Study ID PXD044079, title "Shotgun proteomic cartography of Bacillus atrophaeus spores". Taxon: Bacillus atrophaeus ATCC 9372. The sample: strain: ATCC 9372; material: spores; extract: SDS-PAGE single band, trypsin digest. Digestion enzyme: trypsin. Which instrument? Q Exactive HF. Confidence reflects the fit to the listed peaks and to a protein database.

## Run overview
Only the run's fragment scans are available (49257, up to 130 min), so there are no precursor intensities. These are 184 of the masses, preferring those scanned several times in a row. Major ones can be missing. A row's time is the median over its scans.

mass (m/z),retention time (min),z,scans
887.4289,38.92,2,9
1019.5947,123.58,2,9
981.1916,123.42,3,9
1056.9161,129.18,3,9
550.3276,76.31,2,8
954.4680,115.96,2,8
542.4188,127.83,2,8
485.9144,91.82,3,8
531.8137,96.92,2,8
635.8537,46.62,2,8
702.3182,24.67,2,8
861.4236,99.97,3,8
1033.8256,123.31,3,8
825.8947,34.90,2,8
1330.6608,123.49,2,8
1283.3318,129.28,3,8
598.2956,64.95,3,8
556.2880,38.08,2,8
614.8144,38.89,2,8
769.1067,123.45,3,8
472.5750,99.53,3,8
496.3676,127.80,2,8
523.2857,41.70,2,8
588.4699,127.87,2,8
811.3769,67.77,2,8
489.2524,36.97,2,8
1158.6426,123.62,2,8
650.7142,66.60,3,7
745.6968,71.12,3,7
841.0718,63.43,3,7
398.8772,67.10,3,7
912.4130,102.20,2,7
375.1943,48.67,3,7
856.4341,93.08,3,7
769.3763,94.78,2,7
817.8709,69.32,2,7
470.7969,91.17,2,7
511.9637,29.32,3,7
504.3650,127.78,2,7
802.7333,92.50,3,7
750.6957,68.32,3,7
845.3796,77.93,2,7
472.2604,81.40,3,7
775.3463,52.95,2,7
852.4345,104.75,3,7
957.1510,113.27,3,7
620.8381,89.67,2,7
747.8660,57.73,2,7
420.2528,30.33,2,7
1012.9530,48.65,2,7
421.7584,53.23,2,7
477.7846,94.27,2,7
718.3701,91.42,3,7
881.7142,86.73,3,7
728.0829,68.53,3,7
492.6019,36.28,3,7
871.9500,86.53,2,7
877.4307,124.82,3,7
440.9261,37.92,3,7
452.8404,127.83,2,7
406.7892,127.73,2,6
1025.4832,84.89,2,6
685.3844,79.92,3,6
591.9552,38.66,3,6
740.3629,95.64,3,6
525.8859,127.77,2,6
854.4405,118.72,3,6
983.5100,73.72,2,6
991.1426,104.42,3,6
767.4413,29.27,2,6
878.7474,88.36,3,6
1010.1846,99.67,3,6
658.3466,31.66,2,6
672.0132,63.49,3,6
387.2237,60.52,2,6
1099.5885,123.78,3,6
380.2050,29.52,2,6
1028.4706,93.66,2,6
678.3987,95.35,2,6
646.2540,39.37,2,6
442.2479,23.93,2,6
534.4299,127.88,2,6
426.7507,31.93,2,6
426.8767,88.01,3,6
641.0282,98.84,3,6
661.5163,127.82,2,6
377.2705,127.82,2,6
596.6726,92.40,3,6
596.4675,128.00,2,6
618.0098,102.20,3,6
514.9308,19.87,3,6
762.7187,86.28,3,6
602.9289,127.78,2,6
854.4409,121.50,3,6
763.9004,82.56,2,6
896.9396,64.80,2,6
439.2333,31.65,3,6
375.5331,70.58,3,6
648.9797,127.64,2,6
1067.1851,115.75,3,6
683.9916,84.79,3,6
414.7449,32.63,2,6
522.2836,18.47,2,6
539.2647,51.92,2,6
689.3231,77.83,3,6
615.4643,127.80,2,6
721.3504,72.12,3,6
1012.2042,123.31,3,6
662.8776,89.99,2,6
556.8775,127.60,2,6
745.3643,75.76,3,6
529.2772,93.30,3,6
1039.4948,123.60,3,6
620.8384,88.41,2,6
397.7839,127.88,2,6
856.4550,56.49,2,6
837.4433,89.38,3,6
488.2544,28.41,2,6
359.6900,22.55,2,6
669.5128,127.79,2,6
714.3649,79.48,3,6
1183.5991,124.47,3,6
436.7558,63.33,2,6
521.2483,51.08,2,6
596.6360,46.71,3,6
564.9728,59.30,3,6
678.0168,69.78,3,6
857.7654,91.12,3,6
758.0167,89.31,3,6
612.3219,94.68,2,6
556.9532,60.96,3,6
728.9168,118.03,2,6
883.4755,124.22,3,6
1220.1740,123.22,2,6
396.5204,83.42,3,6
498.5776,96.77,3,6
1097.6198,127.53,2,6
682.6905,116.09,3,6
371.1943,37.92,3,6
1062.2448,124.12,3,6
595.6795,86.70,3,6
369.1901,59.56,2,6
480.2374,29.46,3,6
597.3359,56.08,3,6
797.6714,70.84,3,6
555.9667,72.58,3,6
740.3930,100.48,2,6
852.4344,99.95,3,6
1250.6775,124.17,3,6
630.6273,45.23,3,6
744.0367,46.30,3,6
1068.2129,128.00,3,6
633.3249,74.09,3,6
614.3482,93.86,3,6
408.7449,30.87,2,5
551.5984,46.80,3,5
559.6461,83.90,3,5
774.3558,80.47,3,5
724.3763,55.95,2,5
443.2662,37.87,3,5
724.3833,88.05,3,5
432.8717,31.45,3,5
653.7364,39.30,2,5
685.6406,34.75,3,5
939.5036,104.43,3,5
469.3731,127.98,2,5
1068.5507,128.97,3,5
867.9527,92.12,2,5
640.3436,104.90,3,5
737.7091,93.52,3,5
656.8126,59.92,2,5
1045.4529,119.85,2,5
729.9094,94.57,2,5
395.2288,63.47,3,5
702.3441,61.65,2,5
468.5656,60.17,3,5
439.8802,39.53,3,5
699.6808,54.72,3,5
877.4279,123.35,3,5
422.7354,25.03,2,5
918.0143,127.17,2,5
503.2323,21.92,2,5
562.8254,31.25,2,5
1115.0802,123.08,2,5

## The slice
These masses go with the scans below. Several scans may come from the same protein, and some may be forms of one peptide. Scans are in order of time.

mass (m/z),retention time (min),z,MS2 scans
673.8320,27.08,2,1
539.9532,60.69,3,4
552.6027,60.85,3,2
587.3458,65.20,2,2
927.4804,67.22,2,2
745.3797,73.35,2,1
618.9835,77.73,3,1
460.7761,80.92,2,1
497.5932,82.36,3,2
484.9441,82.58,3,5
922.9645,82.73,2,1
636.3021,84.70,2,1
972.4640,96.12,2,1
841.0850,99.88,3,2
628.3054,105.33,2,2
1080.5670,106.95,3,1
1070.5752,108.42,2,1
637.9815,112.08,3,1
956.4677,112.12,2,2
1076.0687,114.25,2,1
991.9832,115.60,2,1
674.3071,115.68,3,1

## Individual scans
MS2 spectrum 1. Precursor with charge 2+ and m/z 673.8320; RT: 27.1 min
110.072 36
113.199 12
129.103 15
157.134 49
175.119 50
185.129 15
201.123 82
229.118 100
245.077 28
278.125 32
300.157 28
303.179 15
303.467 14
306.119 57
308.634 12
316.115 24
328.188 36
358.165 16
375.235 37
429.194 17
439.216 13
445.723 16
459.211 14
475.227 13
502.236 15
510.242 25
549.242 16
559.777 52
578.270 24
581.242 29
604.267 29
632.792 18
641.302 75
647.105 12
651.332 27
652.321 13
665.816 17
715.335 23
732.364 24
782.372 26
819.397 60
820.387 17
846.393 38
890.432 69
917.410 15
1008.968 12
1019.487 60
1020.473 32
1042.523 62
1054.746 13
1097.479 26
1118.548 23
Peak assignments: 229.118 -> b2; 201.123 -> a2; 890.432 -> y8; 1019.487 -> y9; 819.397 -> y7; 559.777 -> y10²⁺; 175.119 -> y1; 328.188 -> b3; 604.267 -> y5; 300.157 -> VEA internal; 510.242 -> y9²⁺; 732.364 -> y6; 578.270 -> b11-NH3²⁺; 1118.548 -> y10; 715.335 -> y6-NH3; 445.723 -> y8²⁺; 475.227 -> y4; 439.216 -> b4-H2O
Proposed peptides:
  DIVEASKEGNER [99%]
From: Acetate kinase (ackA, A0ABN3ZCA5)

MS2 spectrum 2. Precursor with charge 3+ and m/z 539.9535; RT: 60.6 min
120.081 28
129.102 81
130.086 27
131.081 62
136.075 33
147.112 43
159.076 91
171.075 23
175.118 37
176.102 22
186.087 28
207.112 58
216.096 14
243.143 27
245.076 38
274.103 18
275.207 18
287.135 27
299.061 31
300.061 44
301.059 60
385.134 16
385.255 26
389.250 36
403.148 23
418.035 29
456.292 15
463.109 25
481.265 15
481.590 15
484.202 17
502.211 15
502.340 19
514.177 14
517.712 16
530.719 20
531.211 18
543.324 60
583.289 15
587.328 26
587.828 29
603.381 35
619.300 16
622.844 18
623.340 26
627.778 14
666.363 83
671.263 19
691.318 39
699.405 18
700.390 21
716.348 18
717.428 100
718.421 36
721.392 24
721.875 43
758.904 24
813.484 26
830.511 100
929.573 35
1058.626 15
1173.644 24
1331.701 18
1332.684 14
Peak assignments: 717.428 -> y6; 830.511 -> y7; 159.076 -> b2; 666.363 -> y12²⁺; 129.102 -> y1-H2O; 131.081 -> a2; 721.875 -> y13-NH3²⁺; 147.112 -> y1; 245.076 -> DE internal; 389.250 -> y3; 603.381 -> y5; 929.573 -> y8; 587.828 -> y10²⁺ iso1; 186.087 -> GQ internal; 130.086 -> y1-NH3; 243.143 -> NK internal; 287.135 -> b3; 813.484 -> y7-NH3; 623.340 -> y11²⁺ iso1; 587.328 -> y10²⁺; 758.904 -> y14²⁺; 721.392 -> y13-H2O²⁺; 1173.644 -> y10; 403.148 -> SADE internal; 700.390 -> y6-NH3; 502.340 -> y4; 671.263 -> b7-H2O; 275.207 -> y2; 1331.701 -> y12; 274.103 -> SAD internal; 699.405 -> y6-H2O; 622.844 -> y11²⁺; 1058.626 -> y9; 456.292 -> y8-H2O²⁺; 216.096 -> QS internal
Proposed peptides:
  TGQSADEVLNTLNKK [99%]
From: Acetate kinase (ackA, A0ABN3ZCA5)

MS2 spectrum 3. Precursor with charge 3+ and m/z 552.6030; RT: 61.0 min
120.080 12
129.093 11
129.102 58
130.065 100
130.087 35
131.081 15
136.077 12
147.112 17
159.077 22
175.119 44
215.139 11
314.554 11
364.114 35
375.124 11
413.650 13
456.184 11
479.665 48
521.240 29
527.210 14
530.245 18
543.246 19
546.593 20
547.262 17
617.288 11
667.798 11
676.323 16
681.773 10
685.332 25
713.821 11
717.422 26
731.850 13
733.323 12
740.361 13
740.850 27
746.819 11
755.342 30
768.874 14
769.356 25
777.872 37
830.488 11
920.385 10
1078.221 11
Peak assignments: 129.102 -> y1-H2O; 777.872 -> y14²⁺; 130.087 -> y1-NH3; 755.342 -> b14²⁺; 740.850 -> y13-NH3²⁺; 717.422 -> y6; 685.332 -> y12²⁺; 769.356 -> y14-NH3²⁺; 159.077 -> b2; 546.593 -> parent-H2O³⁺; 147.112 -> y1; 676.323 -> y12-H2O²⁺; 131.081 -> a2; 768.874 -> y14-H2O²⁺; 740.361 -> y13-H2O²⁺
Proposed peptides:
  TGQSADEVLNTLNKK, carrying a calcium ion in place of two protons (+37.947 Da) at an undetermined site [40%]
From: Acetate kinase (ackA, A0ABN3ZCA5), if the peptide is right

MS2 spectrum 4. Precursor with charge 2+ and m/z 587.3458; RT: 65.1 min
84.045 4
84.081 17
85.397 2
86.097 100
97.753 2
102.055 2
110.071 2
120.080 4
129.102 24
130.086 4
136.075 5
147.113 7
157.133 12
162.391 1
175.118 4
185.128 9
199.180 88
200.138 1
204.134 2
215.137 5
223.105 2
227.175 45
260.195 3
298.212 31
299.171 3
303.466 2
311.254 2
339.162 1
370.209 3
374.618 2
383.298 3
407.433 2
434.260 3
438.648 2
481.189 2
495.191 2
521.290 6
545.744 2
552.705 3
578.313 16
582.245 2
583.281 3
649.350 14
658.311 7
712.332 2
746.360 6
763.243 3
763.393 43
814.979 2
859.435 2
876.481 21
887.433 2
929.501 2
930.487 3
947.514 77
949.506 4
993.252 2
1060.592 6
Peak assignments: 86.097 -> L/I immonium; 199.180 -> a2; 947.514 -> y10; 227.175 -> b2; 763.393 -> y8; 298.212 -> b3; 129.102 -> y1-H2O; 876.481 -> y9; 84.081 -> K-NH3 immonium; 578.313 -> y6; 649.350 -> y7; 157.133 -> IA-CO internal; 185.128 -> IA internal; 147.113 -> y1; 746.360 -> y8-NH3; 1060.592 -> y11; 521.290 -> y5; 130.086 -> y1-NH3; 260.195 -> y2; 434.260 -> y4; 370.209 -> AINA internal; 930.487 -> y10-NH3; 299.171 -> AIN internal; 929.501 -> y10-H2O
Proposed peptides:
  IIAINAGSSSLK [99%]
From: Acetate kinase (ackA, A0ABN3ZCA5)

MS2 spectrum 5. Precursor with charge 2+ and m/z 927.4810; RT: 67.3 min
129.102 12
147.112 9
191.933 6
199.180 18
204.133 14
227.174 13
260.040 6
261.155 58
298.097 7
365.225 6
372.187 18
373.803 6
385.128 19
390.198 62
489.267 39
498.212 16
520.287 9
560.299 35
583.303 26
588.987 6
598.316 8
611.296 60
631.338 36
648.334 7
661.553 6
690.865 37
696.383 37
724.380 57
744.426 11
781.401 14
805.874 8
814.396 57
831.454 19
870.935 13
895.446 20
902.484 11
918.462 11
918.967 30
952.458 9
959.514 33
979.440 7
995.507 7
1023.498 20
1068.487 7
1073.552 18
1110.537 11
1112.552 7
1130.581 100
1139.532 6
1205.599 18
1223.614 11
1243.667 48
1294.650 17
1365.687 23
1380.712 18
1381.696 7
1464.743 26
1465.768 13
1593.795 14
Peak assignments: 1130.581 -> y13; 390.198 -> y4; 611.296 -> b5; 261.155 -> y3; 814.396 -> y17²⁺; 724.380 -> b6; 1243.667 -> y14; 489.267 -> y5; 690.865 -> y15²⁺; 696.383 -> a6; 631.338 -> y7; 560.299 -> y6; 959.514 -> y11; 918.967 -> parent-NH3²⁺; 1464.743 -> b15; 583.303 -> a5; 1365.687 -> b14; 1023.498 -> b10; 895.446 -> b8; 385.128 -> SC[Carbamidomethyl]H internal; 831.454 -> y9; 1073.552 -> y12; 199.180 -> a2; 1380.712 -> y15; 372.187 -> y4-H2O; 1205.599 -> b12-H2O; 1294.650 -> b13; 498.212 -> ISC[Carbamidomethyl]H internal; 204.133 -> y2; 781.401 -> b7; 1593.795 -> b16; 227.174 -> b2; 870.935 -> y18²⁺; 129.102 -> y1-H2O; 918.462 -> parent-H2O²⁺; 902.484 -> y10; 1223.614 -> b12; 1110.537 -> b11; 744.426 -> y8; 952.458 -> b9; 147.112 -> y1; 805.874 -> y17-NH3²⁺; 298.097 -> C[Carbamidomethyl]H internal; 995.507 -> a10; 1112.552 -> y13-H2O
Proposed peptides:
  LISC[Carbamidomethyl]HLGNGASIAAVEGGK [99%]
From: Acetate kinase (ackA, A0ABN3ZCA5)

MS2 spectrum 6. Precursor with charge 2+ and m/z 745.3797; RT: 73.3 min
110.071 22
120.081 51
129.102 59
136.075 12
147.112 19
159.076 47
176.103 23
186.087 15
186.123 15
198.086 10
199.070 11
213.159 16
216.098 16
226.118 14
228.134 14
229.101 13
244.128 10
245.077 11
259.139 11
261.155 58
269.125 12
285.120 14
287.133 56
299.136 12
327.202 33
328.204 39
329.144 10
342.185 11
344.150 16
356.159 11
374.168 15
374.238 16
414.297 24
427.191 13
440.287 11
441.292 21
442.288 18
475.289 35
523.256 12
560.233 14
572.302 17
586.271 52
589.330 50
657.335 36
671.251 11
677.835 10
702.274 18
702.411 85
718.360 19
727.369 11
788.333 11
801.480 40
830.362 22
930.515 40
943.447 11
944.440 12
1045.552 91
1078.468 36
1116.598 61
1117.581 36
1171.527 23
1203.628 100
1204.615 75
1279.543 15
Compared with scan 2, the neutral mass is about 128.09 Da lighter. Recurring here: that scan's b2, b3 and y1. Moved by the same mass: that scan's y3 to 261.155 (y2 here), y4 to 374.238 (y3 here), y5 to 475.289 (y4 here), y6 to 589.330 (y5 here), y7 to 702.411 (y6 here).
Peak assignments: 1203.628 -> y11; 1045.552 -> y9; 702.411 -> y6; 1116.598 -> y10; 129.102 -> y1-H2O; 261.155 -> y2; 287.133 -> b3; 589.330 -> y5; 159.076 -> b2; 801.480 -> y7; 930.515 -> y8; 657.335 -> y12-H2O²⁺; 475.289 -> y4; 327.202 -> VLN internal; 147.112 -> y1; 572.302 -> y5-NH3; 374.238 -> y3; 216.098 -> QS internal; 213.159 -> VL internal; 186.087 -> GQ internal; 374.168 -> b4; 560.233 -> b6; 228.134 -> LN internal; 427.191 -> b5-H2O; 269.125 -> b3-H2O; 259.139 -> a3; 356.159 -> b4-H2O; 671.251 -> b7-H2O; 788.333 -> b8; 245.077 -> DE internal; 198.086 -> QS-H2O internal; 244.128 -> y2-NH3
Proposed peptides:
  TGQSADEVLNTLNK [99%]
From: Acetate kinase (ackA, A0ABN3ZCA5)

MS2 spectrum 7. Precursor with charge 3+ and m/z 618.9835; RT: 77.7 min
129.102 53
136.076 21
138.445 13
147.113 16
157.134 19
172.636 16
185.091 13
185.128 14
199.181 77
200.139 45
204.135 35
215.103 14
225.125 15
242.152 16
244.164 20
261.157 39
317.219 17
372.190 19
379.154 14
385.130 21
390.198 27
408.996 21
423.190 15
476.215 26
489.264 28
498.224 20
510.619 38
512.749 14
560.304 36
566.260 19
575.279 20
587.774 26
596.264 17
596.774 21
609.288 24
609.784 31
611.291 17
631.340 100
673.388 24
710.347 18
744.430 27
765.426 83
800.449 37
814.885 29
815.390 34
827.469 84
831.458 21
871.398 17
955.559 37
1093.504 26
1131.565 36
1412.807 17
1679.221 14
Compared with scan 5, this peptide measures about 0.98 Da heavier. Shared peaks include that scan's y2, y3, y4, y5, y6, y7, y8 and y9. Moved by the same mass, divided by the ion's charge: that scan's y13 to 1131.565, y17²⁺ to 814.885.
Peak assignments: 631.340 -> y7; 199.181 -> a2; 129.102 -> y1-H2O; 261.157 -> y3; 560.304 -> y6; 1131.565 -> y13; 204.135 -> y2; 815.390 -> y17²⁺ iso1; 814.885 -> y17²⁺; 489.264 -> y5; 744.430 -> y8; 390.198 -> y4; 1093.504 -> b11-H2O; 831.458 -> y9; 385.130 -> SC[Carbamidomethyl]H internal; 372.190 -> y4-H2O; 611.291 -> b5; 242.152 -> AAV internal; 147.113 -> y1; 512.749 -> b10²⁺
Proposed peptides:
  LISC[Carbamidomethyl]HLGN[Deamidated]GASIAAVEGGK [95%]
From: Acetate kinase (ackA, A0ABN3ZCA5)

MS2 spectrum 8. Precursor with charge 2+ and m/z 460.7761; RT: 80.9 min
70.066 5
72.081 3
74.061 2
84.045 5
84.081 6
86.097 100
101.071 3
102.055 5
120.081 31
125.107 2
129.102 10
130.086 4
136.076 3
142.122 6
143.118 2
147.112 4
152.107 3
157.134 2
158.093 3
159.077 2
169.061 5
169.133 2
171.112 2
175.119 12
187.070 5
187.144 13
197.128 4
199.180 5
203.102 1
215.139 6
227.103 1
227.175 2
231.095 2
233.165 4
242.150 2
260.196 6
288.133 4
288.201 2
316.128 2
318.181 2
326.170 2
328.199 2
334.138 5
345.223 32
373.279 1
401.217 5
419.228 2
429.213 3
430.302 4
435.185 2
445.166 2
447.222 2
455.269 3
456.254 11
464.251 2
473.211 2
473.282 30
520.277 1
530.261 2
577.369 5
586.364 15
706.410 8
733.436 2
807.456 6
Peak assignments: 86.097 -> L/I immonium; 120.081 -> F immonium; 187.144 -> a2; 129.102 -> y1-H2O; 706.410 -> y6; 260.196 -> y2; 84.081 -> K-NH3 immonium; 215.139 -> b2; 807.456 -> y7; 577.369 -> y5; 84.045 -> E-H2O immonium; 102.055 -> E immonium; 199.180 -> II-CO internal; 197.128 -> b2-H2O; 430.302 -> y4; 147.112 -> y1; 130.086 -> y1-NH3; 326.170 -> b3-H2O; 435.185 -> TEFG internal; 318.181 -> FGI internal; 231.095 -> TE internal; 227.175 -> II internal; 74.061 -> T immonium; 171.112 -> GI internal; 530.261 -> b5-H2O; 143.118 -> GI-CO internal; 203.102 -> TE-CO internal; 373.279 -> y3
Proposed peptides:
  LTEFGIIK [99%]
From: Acetate kinase (ackA, A0ABN3ZCA5)
Looks chimeric with: EGFLQGLR/2 at m/z 460.25, with 175.119 -> y1; 187.070 -> b2; 288.201 -> y2; 334.138 -> b3; 345.223 -> y3; 447.222 -> b4; 473.282 -> y4; 586.364 -> y5; 733.436 -> y6

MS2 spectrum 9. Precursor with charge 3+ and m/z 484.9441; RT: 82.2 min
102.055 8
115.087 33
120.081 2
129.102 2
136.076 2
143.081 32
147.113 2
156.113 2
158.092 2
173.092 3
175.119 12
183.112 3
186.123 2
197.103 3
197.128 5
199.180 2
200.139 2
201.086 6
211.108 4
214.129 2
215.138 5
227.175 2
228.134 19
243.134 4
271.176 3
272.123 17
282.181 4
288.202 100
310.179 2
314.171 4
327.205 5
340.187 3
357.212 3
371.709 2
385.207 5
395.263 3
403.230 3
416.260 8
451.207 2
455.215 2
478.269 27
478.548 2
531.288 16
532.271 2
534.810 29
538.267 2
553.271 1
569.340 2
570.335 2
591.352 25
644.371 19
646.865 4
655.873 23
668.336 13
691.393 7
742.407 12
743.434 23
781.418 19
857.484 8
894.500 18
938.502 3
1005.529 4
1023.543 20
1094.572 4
Peak assignments: 288.202 -> y2; 115.087 -> a2; 143.081 -> b2; 534.810 -> y9²⁺; 478.269 -> y8²⁺; 591.352 -> y10²⁺; 655.873 -> y11²⁺; 272.123 -> b3; 175.119 -> y1; 742.407 -> y6; 102.055 -> E immonium; 691.393 -> y12²⁺; 201.086 -> AE internal; 215.138 -> EL-CO internal; 385.207 -> b4; 646.865 -> y11-H2O²⁺; 314.171 -> AEL internal; 243.134 -> EL internal; 938.502 -> y8-NH3; 173.092 -> AE-CO internal; 271.176 -> y2-NH3; 340.187 -> PLE internal; 357.212 -> a4; 403.230 -> y3; 532.271 -> y4; 455.215 -> PLED internal; 158.092 -> y1-NH3; 199.180 -> LL-CO internal; 371.709 -> y6²⁺; 227.175 -> LL internal; 214.129 -> GR internal
Proposed peptides:
  AAELLGRPLEDLR [99%]
From: Acetate kinase (ackA, A0ABN3ZCA5)
Looks chimeric with: LNVLDLQR/2 at m/z 485.79, with 228.134 -> b2; 416.260 -> y3; 531.288 -> y4; 644.371 -> y5; 857.484 -> y7

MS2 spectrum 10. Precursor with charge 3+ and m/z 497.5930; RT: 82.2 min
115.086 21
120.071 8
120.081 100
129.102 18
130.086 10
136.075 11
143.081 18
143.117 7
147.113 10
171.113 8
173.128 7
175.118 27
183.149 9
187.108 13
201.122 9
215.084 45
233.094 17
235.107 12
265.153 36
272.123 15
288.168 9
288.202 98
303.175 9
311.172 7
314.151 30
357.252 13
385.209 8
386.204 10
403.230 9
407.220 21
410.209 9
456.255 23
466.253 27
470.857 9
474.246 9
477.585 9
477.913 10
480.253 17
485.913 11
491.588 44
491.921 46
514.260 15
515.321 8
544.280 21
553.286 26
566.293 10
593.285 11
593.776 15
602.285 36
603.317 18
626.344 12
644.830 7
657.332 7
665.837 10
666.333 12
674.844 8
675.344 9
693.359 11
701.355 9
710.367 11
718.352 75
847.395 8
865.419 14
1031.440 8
Relative to scan 9, the neutral mass is about 37.95 Da heavier. Shared peaks include scan 9's b2, b3, b4, y1, y2 and y3. Moved by the same mass, divided by the ion's charge: that scan's y11²⁺ to 674.844, y12²⁺ to 710.367.
Peak assignments: 288.202 -> y2; 491.921 -> parent-NH3³⁺; 491.588 -> parent-H2O³⁺; 602.285 -> b11²⁺; 175.118 -> y1; 407.220 -> y10³⁺; 115.086 -> a2; 143.081 -> b2; 593.776 -> b11-NH3²⁺; 272.123 -> b3; 666.333 -> y11-NH3²⁺; 593.285 -> b11-H2O²⁺; 710.367 -> y12²⁺; 665.837 -> y11-H2O²⁺; 386.204 -> y3-NH3; 675.344 -> y11²⁺ iso1; 701.355 -> y12-H2O²⁺; 403.230 -> y3; 674.844 -> y11²⁺; 385.209 -> b4
Proposed peptides:
  AAELLGRPLEDLR with a calcium ion in place of two protons (+37.947 Da); the site is not settled [90%]
From: Acetate kinase (ackA, A0ABN3ZCA5)

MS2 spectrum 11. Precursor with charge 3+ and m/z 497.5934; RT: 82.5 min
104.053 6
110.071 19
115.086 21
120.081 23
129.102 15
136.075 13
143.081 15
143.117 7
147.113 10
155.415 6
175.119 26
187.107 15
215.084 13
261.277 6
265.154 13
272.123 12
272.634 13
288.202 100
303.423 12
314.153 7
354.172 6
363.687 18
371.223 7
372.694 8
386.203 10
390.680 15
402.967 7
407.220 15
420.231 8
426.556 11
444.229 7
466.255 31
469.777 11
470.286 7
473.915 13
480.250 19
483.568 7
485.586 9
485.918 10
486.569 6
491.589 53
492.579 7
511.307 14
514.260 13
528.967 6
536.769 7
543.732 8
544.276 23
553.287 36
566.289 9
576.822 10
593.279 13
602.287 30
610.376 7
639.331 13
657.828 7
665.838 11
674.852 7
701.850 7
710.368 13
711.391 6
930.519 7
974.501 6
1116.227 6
The same precursor as scan 10 and at about the same time. The peaks in common include scan 10's b2, b3, b11²⁺, y1, y2, y10³⁺, y11²⁺ and y12²⁺.
Peak assignments: 288.202 -> y2; 491.589 -> parent-H2O³⁺; 602.287 -> b11²⁺; 175.119 -> y1; 115.086 -> a2; 143.081 -> b2; 390.680 -> y6²⁺; 407.220 -> y10³⁺; 473.915 -> y12³⁺; 593.279 -> b11-H2O²⁺; 710.368 -> y12²⁺; 272.123 -> b3; 665.838 -> y11-H2O²⁺; 386.203 -> y3-NH3; 674.852 -> y11²⁺; 701.850 -> y12-NH3²⁺
Proposed peptides:
  AAELLGRPLEDLR with a calcium ion in place of two protons (+37.947 Da); the site is not settled [90%]
From: Acetate kinase (ackA, A0ABN3ZCA5)

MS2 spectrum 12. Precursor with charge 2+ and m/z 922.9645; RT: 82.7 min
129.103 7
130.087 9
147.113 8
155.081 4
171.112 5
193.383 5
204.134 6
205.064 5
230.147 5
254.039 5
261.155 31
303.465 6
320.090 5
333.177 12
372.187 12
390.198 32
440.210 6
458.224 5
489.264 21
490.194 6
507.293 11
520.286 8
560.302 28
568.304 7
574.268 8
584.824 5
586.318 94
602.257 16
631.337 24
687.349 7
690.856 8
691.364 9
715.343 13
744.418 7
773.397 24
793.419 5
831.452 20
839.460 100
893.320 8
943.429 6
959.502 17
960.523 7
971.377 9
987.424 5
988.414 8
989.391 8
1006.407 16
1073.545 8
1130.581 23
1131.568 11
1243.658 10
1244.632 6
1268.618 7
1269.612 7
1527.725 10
Compared with scan 5, the neutral mass is about 9.03 Da lighter. Shared peaks include scan 5's y7, y8, y9, y11, y12, y13, y14 and y15²⁺. Moved by the same mass: that scan's b5 to 602.257, b6 to 715.343, b9 to 943.429.
Peak assignments: 390.198 -> y4; 261.155 -> y3; 560.302 -> y6; 631.337 -> y7; 1130.581 -> y13; 489.264 -> y5; 831.452 -> y9; 959.502 -> y11; 602.257 -> b5; 715.343 -> b6; 372.187 -> y4-H2O; 1243.658 -> y14; 130.087 -> y1-NH3; 690.856 -> y15²⁺; 1073.545 -> y12; 147.113 -> y1; 687.349 -> a6; 129.103 -> y1-H2O; 744.418 -> y8; 204.134 -> y2; 943.429 -> b9; 171.112 -> LG internal
Proposed peptides:
  LISC[Trioxidation]HLGNGASIAAVEGGK [85%]
From: Acetate kinase (ackA, A0ABN3ZCA5)

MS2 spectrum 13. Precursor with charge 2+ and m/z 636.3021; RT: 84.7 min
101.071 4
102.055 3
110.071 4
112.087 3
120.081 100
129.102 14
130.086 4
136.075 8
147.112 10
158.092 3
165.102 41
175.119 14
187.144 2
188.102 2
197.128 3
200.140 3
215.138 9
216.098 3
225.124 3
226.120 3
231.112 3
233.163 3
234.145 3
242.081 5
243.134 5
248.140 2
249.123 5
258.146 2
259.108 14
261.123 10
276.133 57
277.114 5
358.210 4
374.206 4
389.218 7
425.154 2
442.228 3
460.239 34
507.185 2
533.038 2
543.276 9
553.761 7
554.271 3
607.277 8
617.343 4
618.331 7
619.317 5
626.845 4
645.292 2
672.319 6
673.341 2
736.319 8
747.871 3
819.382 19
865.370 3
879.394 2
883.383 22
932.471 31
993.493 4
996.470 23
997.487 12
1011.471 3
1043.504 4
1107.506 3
Peak assignments: 120.081 -> F immonium; 276.133 -> b2; 460.239 -> y4; 932.471 -> y8-CH4SO; 996.470 -> y8; 883.383 -> y7; 819.382 -> y7-CH4SO; 129.102 -> y1-H2O; 259.108 -> b2-NH3; 147.112 -> y1; 543.276 -> y5-CH4SO; 607.277 -> y5; 736.319 -> y6; 553.761 -> y9-H2O²⁺; 389.218 -> b3; 672.319 -> y6-CH4SO; 130.086 -> y1-NH3; 101.071 -> Q immonium; 102.055 -> E immonium; 442.228 -> y4-H2O; 1107.506 -> y9-NH3; 865.370 -> y7-H2O; 258.146 -> y2-H2O; 248.140 -> a2
Proposed peptides:
  FQLFEM[Oxidation]PSEK [99%]
From: Acetate kinase (ackA, A0ABN3ZCA5)

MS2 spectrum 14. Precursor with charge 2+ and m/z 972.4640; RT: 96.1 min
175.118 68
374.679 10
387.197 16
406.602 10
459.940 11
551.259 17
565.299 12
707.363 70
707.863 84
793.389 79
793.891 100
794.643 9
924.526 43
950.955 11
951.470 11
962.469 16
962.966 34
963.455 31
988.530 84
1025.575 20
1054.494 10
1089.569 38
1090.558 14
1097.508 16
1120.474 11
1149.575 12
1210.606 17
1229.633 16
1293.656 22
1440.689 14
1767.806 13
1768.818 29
Peak assignments: 988.530 -> y10; 175.118 -> y1; 924.526 -> y10-CH4SO; 1089.569 -> y11; 963.455 -> parent-H2O²⁺; 1293.656 -> y13; 1025.575 -> y11-CH4SO; 551.259 -> y5; 1440.689 -> y14
Proposed peptides:
  SIDTSM[Oxidation]GFTPLAGVAM[Oxidation]GTR [90%]
From: Acetate kinase (ackA, A0ABN3ZCA5)

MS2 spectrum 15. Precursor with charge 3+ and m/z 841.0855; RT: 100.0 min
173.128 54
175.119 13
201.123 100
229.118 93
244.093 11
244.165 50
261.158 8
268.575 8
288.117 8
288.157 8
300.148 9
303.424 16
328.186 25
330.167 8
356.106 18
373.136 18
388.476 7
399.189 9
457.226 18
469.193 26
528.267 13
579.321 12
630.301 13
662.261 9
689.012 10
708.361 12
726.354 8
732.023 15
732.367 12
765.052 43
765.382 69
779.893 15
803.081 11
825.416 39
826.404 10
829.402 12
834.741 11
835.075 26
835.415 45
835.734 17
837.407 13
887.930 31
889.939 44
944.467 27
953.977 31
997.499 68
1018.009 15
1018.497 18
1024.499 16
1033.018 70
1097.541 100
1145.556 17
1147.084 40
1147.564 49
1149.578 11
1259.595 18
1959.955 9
Compared with scan 1, the neutral mass is about 1174.59 Da heavier. The peaks in common include scan 1's b2, b3 and y1. Shifted by that mass, divided by the ion's charge: scan 1's y8²⁺ to 1033.018 (y19²⁺ here), y9²⁺ to 1097.541 (y20²⁺ here), y10²⁺ to 1147.084 (y21²⁺ here).
Peak assignments: 201.123 -> a2; 1097.541 -> y20²⁺; 229.118 -> b2; 1033.018 -> y19²⁺; 765.382 -> y21³⁺ iso1; 997.499 -> y18²⁺; 835.415 -> parent-NH3³⁺; 889.939 -> y16²⁺; 765.052 -> y21³⁺; 1147.084 -> y21²⁺; 825.416 -> y15²⁺; 953.977 -> y17²⁺; 835.075 -> parent-H2O³⁺; 328.186 -> b3; 457.226 -> b4; 1024.499 -> y19-NH3²⁺; 732.023 -> y20³⁺; 175.119 -> y1; 528.267 -> b5; 579.321 -> y5; 708.361 -> y6; 244.093 -> NE internal; 288.117 -> EAS internal
Proposed peptides:
  DIVEASKEGNERAETALEVFASR [90%]
From: Acetate kinase (ackA, A0ABN3ZCA5)

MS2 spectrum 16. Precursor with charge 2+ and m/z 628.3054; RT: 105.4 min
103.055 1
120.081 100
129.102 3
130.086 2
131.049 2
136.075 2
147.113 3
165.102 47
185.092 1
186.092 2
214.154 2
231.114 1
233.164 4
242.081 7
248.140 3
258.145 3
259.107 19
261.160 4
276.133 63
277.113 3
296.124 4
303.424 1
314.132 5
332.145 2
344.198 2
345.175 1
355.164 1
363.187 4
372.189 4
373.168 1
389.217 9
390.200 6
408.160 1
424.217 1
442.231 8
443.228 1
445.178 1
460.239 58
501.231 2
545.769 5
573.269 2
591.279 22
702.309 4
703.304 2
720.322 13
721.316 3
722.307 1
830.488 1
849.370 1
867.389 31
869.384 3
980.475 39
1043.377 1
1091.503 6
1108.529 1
Against scan 13, this peptide measures about 15.99 Da lighter. The peaks in common include scan 13's b2, b3, y1 and y4. Shifted by that mass: that scan's y5 to 591.279, y6 to 720.322, y7 to 867.389, y8 to 980.475.
Peak assignments: 120.081 -> F immonium; 276.133 -> b2; 460.239 -> y4; 980.475 -> y8; 867.389 -> y7; 591.279 -> y5; 259.107 -> b2-NH3; 720.322 -> y6; 389.217 -> b3; 442.231 -> y4-H2O; 390.200 -> LFE internal; 545.769 -> y9-H2O²⁺; 314.132 -> PSE internal; 702.309 -> y6-H2O; 296.124 -> PSE-H2O internal; 261.160 -> LF internal; 363.187 -> y3; 372.189 -> b3-NH3; 233.164 -> LF-CO internal; 129.102 -> y1-H2O; 147.113 -> y1; 258.145 -> y2-H2O; 248.140 -> a2; 573.269 -> y5-H2O; 130.086 -> y1-NH3; 445.178 -> EMPS internal; 185.092 -> PS internal; 1108.529 -> y9; 408.160 -> FEM internal; 345.175 -> y3-H2O
Proposed peptides:
  FQLFEMPSEK [99%]
From: Acetate kinase (ackA, A0ABN3ZCA5)

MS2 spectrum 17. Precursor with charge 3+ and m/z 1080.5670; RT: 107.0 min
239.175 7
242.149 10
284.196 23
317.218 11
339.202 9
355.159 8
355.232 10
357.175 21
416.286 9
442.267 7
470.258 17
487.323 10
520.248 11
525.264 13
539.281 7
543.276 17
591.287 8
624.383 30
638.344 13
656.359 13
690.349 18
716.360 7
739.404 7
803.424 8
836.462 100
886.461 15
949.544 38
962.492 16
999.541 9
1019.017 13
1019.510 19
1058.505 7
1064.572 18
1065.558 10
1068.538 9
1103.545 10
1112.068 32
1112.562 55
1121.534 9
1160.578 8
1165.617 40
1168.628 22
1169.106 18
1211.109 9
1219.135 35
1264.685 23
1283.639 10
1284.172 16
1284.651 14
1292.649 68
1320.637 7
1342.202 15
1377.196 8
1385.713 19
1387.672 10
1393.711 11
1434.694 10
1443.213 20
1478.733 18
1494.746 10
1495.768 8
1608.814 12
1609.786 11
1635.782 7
Peak assignments: 836.462 -> y8; 1292.649 -> y24²⁺; 1112.562 -> y21²⁺ iso1; 1165.617 -> y11; 949.544 -> y9; 1219.135 -> y23²⁺; 1112.068 -> y21²⁺; 624.383 -> y6; 1264.685 -> y12; 284.196 -> b3; 1168.628 -> y22²⁺; 357.175 -> GIAD internal; 1443.213 -> y27²⁺; 1385.713 -> y26²⁺; 1064.572 -> y10; 1478.733 -> y28²⁺; 470.258 -> b5; 1284.172 -> y24-NH3²⁺; 1342.202 -> y25²⁺; 886.461 -> b9-H2O; 1019.017 -> y19²⁺; 638.344 -> b7-H2O; 656.359 -> b7; 1608.814 -> y15; 317.218 -> y3; 520.248 -> PDHAV internal; 1393.711 -> y13; 1283.639 -> y24-H2O²⁺; 242.149 -> GIA internal; 1103.545 -> y21-NH3²⁺; 487.323 -> y5; 1434.694 -> y27-NH3²⁺; 355.232 -> b4; 1068.538 -> y20²⁺; 416.286 -> y4; 999.541 -> b10-H2O; 591.287 -> PDHAVA internal; 803.424 -> b8; 1377.196 -> b26²⁺; 539.281 -> b6-H2O; 739.404 -> y7; 442.267 -> a5
Proposed peptides:
  IGIADSVFTISVNGEKNTEVTDIPDHAVAVK [99%]
From: Acetate kinase (ackA, A0ABN3ZCA5)

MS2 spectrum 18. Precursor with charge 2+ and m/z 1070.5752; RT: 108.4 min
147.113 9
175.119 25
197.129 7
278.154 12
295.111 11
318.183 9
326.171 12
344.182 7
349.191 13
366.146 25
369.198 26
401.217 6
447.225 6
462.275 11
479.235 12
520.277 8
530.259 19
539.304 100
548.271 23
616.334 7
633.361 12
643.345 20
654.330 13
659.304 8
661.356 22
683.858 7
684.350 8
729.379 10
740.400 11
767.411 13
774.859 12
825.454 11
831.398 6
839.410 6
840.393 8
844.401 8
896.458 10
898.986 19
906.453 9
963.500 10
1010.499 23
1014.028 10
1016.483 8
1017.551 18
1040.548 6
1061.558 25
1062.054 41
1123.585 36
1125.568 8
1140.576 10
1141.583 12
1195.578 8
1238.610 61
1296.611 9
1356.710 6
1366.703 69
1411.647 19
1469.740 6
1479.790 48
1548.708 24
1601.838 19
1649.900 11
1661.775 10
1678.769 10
Compared with scan 8, the neutral mass is about 1219.60 Da heavier. Shifted by that mass: scan 8's y1 to 1366.703 (y12 here), y2 to 1479.790 (y13 here), y4 to 1649.900 (y15 here).
Peak assignments: 539.304 -> y5; 1366.703 -> y12; 1238.610 -> y11; 1479.790 -> y13; 1062.054 -> parent-NH3²⁺; 1123.585 -> y10; 369.198 -> y3; 175.119 -> y1; 1061.558 -> parent-H2O²⁺; 548.271 -> b5; 1010.499 -> y9; 661.356 -> b6; 643.345 -> b6-H2O; 1601.838 -> b14; 530.259 -> b5-H2O; 898.986 -> y16²⁺; 1017.551 -> b9; 767.411 -> y7; 654.330 -> y6; 633.361 -> a6; 326.171 -> b3-H2O; 825.454 -> y15²⁺; 1649.900 -> y15; 740.400 -> y13²⁺; 896.458 -> y8; 963.500 -> y17²⁺; 1014.028 -> y18²⁺; 318.183 -> FGI internal; 520.277 -> a5; 344.182 -> b3; 197.129 -> b2-H2O; 683.858 -> y12²⁺; 1356.710 -> b12-NH3; 447.225 -> EFGI internal
Proposed peptides:
  LTEFGIIKDLNEIDGIGHR [99%]
From: Acetate kinase (ackA, A0ABN3ZCA5)

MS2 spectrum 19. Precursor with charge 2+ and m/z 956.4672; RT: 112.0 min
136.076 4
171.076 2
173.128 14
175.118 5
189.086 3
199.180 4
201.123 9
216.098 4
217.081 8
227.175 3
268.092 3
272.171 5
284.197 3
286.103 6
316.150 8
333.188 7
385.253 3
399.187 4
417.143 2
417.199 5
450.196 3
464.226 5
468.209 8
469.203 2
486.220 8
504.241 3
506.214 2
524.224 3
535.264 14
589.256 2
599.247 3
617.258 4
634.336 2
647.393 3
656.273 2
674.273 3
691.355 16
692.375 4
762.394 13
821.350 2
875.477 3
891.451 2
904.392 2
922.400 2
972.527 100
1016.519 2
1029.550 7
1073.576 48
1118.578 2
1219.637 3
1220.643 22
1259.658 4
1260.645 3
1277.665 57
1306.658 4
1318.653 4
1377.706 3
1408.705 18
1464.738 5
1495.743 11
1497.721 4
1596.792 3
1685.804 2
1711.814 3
Peak assignments: 972.527 -> y10; 1277.665 -> y13; 1073.576 -> y11; 1220.643 -> y12; 1408.705 -> y14; 691.355 -> y7; 173.128 -> a2; 535.264 -> y5; 762.394 -> y8; 1495.743 -> y15; 201.123 -> b2; 217.081 -> DT internal; 316.150 -> b3; 486.220 -> b5-H2O; 333.188 -> y3; 417.199 -> b4; 175.118 -> y1; 464.226 -> y4; 1259.658 -> y13-H2O; 617.258 -> b6-H2O; 399.187 -> b4-H2O; 1260.645 -> y13-NH3; 875.477 -> y9; 1596.792 -> y16; 1711.814 -> y17; 189.086 -> TS internal; 171.076 -> TS-H2O internal; 821.350 -> b8-H2O; 634.336 -> y6; 922.400 -> b9-H2O
Proposed peptides:
  SIDTSMGFTPLAGVAMGTR [99%]
From: Acetate kinase (ackA, A0ABN3ZCA5)

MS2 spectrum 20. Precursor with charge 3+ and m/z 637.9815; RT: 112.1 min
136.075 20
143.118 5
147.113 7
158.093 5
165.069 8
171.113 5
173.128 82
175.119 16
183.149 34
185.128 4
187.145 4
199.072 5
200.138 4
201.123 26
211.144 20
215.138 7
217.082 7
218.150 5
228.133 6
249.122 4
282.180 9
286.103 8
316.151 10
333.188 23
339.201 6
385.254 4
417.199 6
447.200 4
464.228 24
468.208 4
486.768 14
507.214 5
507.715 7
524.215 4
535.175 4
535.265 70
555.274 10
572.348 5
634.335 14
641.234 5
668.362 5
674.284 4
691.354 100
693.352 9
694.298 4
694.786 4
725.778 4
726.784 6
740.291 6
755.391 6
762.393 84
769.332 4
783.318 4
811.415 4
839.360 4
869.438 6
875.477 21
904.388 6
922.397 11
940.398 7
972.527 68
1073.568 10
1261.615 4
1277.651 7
Same neutral mass as scan 19, in a different charge state and at about the same time. Recurring here: scan 19's y4, y5, y6, y7, y8, y9, y10 and y11.
Peak assignments: 691.354 -> y7; 762.393 -> y8; 173.128 -> a2; 535.265 -> y5; 972.527 -> y10; 183.149 -> PL-CO internal; 201.123 -> b2; 464.228 -> y4; 333.188 -> y3; 875.477 -> y9; 211.144 -> PL internal; 175.119 -> y1; 486.768 -> y10²⁺; 634.335 -> y6; 922.397 -> b9-H2O; 316.151 -> b3; 1073.568 -> y11; 282.180 -> PLA internal; 217.082 -> DT internal; 339.201 -> PLAG internal; 417.199 -> b4; 228.133 -> AGV internal; 171.113 -> VA internal; 158.093 -> y1-NH3; 143.118 -> VA-CO internal; 199.072 -> DT-H2O internal; 447.200 -> y4-NH3; 185.128 -> LA internal; 839.360 -> b8; 674.284 -> b7-H2O; 249.122 -> FT internal
Proposed peptides:
  SIDTSMGFTPLAGVAMGTR [99%]
From: Acetate kinase (ackA, A0ABN3ZCA5)

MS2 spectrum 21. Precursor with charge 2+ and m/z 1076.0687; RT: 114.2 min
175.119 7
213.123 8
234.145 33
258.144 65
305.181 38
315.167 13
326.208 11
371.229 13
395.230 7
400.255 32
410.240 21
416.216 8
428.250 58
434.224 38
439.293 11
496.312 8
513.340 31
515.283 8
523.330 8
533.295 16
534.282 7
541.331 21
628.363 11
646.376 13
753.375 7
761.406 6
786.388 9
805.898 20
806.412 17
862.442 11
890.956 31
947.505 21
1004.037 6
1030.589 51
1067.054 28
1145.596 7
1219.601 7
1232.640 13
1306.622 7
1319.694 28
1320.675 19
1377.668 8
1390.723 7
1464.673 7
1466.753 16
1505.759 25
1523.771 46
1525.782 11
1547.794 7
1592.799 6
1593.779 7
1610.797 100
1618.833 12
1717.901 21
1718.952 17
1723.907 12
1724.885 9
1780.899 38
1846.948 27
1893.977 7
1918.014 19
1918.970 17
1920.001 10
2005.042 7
Peak assignments: 1610.797 -> y15; 258.144 -> b3; 428.250 -> b5; 1030.589 -> y9; 1523.771 -> y14; 1780.899 -> y17; 305.181 -> y3; 434.224 -> y4; 234.145 -> y2; 400.255 -> a5; 890.956 -> y17²⁺; 513.340 -> a6; 1067.054 -> parent-H2O²⁺; 1319.694 -> y12; 1846.948 -> b18; 1505.759 -> b15; 410.240 -> b5-H2O; 541.331 -> b6; 947.505 -> y18²⁺; 1717.901 -> b17; 805.898 -> y15²⁺; 1918.014 -> b19; 533.295 -> y5; 1466.753 -> y13; 315.167 -> GISG internal; 371.229 -> b4; 646.376 -> y6; 1232.640 -> y11; 1618.833 -> b16; 1723.907 -> y16; 862.442 -> y16²⁺; 628.363 -> b7; 523.330 -> b6-H2O; 416.216 -> y4-H2O; 515.283 -> y5-H2O; 1390.723 -> b14; 1893.977 -> y18; 1593.779 -> y15-NH3; 753.375 -> b15²⁺; 2005.042 -> b20; 1145.596 -> y10; 761.406 -> y7; 1004.037 -> y19²⁺; 1592.799 -> y15-H2O
Proposed peptides:
  SGLLGISGFSSDLRDIVEASK [99%]
From: Acetate kinase (ackA, A0ABN3ZCA5)

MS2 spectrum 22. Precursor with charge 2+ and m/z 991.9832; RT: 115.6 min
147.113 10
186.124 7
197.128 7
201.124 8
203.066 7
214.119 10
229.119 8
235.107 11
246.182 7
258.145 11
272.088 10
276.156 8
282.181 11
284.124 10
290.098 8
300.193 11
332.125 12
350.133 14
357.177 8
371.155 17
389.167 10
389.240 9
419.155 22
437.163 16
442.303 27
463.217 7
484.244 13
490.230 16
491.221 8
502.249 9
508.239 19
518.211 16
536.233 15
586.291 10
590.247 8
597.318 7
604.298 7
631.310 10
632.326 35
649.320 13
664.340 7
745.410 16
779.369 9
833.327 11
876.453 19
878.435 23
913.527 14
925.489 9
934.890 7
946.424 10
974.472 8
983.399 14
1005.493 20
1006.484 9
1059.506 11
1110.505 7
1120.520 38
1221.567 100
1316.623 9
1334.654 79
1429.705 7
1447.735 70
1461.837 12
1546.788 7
Peak assignments: 1221.567 -> y10; 1334.654 -> y11; 1447.735 -> y12; 1120.520 -> y9; 632.326 -> y5; 419.155 -> b4-H2O; 1005.493 -> y8; 876.453 -> y7; 508.239 -> a5; 745.410 -> y6; 437.163 -> b4; 536.233 -> b5; 350.133 -> b3; 649.320 -> b6; 332.125 -> b3-H2O; 282.181 -> SVL-H2O internal; 258.145 -> y2-H2O; 300.193 -> SVL internal; 235.107 -> b2; 272.088 -> SDS-H2O internal; 631.310 -> b6-H2O; 147.113 -> y1; 389.167 -> SDSV internal; 389.240 -> y3; 276.156 -> y2; 357.177 -> INE internal; 290.098 -> SDS internal; 203.066 -> SD internal; 1546.788 -> y13
Proposed peptides:
  FSDSVLLTDEMINEIEK [99%]
From: Acetate kinase (ackA, A0ABN3ZCA5)

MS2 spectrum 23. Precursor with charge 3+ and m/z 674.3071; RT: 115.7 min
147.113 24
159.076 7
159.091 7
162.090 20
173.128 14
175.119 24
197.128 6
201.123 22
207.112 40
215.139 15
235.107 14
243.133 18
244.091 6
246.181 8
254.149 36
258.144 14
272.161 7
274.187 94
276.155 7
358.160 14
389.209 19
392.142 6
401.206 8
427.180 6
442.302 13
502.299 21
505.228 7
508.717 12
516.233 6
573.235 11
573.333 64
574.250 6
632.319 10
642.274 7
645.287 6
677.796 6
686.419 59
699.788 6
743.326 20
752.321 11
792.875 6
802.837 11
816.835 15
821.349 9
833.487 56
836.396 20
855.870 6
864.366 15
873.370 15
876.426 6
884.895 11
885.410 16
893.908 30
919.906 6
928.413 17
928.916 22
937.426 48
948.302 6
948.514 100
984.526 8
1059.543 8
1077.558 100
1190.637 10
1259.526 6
Compared with scan 22, the neutral mass is about 37.95 Da heavier. The peaks in common include scan 22's b2, y1, y2 and y5. Shifted by that mass: scan 22's y10 to 1259.526.
Peak assignments: 937.426 -> y16²⁺; 207.112 -> a2; 893.908 -> y15²⁺; 147.113 -> y1; 928.916 -> y16-NH3²⁺; 836.396 -> y14²⁺; 928.413 -> y16-H2O²⁺; 885.410 -> y15-NH3²⁺; 235.107 -> b2; 258.144 -> y2-H2O; 884.895 -> y15-H2O²⁺; 632.319 -> y5; 276.155 -> y2; 792.875 -> y13²⁺; 1259.526 -> y10; 677.796 -> y11-H2O²⁺
Proposed peptides:
  FSDSVLLTDEMINEIEK with a calcium ion in place of two protons (+37.947 Da); the site is not settled [90%]
From: Acetate kinase (ackA, A0ABN3ZCA5)

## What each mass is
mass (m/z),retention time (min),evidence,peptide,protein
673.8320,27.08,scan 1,DIVEASKEGNER,ackA
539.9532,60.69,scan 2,TGQSADEVLNTLNKK,ackA
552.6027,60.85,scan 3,"TGQSADEVLNTLNKK, carrying a calcium ion in place of two protons (+37.947 Da) at an undetermined site (only a guess)","ackA, if the peptide is right"
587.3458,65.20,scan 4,IIAINAGSSSLK,ackA
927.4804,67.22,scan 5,LISC[Carbamidomethyl]HLGNGASIAAVEGGK,ackA
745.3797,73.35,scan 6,TGQSADEVLNTLNK,ackA
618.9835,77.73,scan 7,LISC[Carbamidomethyl]HLGN[Deamidated]GASIAAVEGGK,ackA
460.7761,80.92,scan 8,LTEFGIIK,ackA
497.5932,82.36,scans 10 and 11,AAELLGRPLEDLR + a calcium ion in place of two protons (+37.947 Da) (site open),ackA
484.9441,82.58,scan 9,AAELLGRPLEDLR,ackA
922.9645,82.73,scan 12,LISC[Trioxidation]HLGNGASIAAVEGGK,ackA
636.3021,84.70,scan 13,FQLFEM[Oxidation]PSEK,ackA
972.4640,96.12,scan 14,SIDTSM[Oxidation]GFTPLAGVAM[Oxidation]GTR,ackA
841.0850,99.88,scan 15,DIVEASKEGNERAETALEVFASR,ackA
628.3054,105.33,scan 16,FQLFEMPSEK,ackA
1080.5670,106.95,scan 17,IGIADSVFTISVNGEKNTEVTDIPDHAVAVK,ackA
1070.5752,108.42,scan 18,LTEFGIIKDLNEIDGIGHR,ackA
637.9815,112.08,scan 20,SIDTSMGFTPLAGVAMGTR,ackA
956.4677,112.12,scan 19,SIDTSMGFTPLAGVAMGTR,ackA
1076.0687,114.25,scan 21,SGLLGISGFSSDLRDIVEASK,ackA
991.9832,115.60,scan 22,FSDSVLLTDEMINEIEK,ackA
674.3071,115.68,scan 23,"FSDSVLLTDEMINEIEK and a calcium ion in place of two protons (+37.947 Da), position not fixed by the fragments",ackA

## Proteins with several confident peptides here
- Scans 1, 2, 4, 5, 6, 7, 8, 9, 10, 11, 12, 13, 14, 15, 16, 17, 18, 19, 20, 21, 22 and 23: 14 peptides of Acetate kinase (ackA, A0ABN3ZCA5). These scans cover residues 4-25, 35-65, 71-89, 97-113, 189-239 and 255-306 of its 395 residues. Scan 3 may belong here too.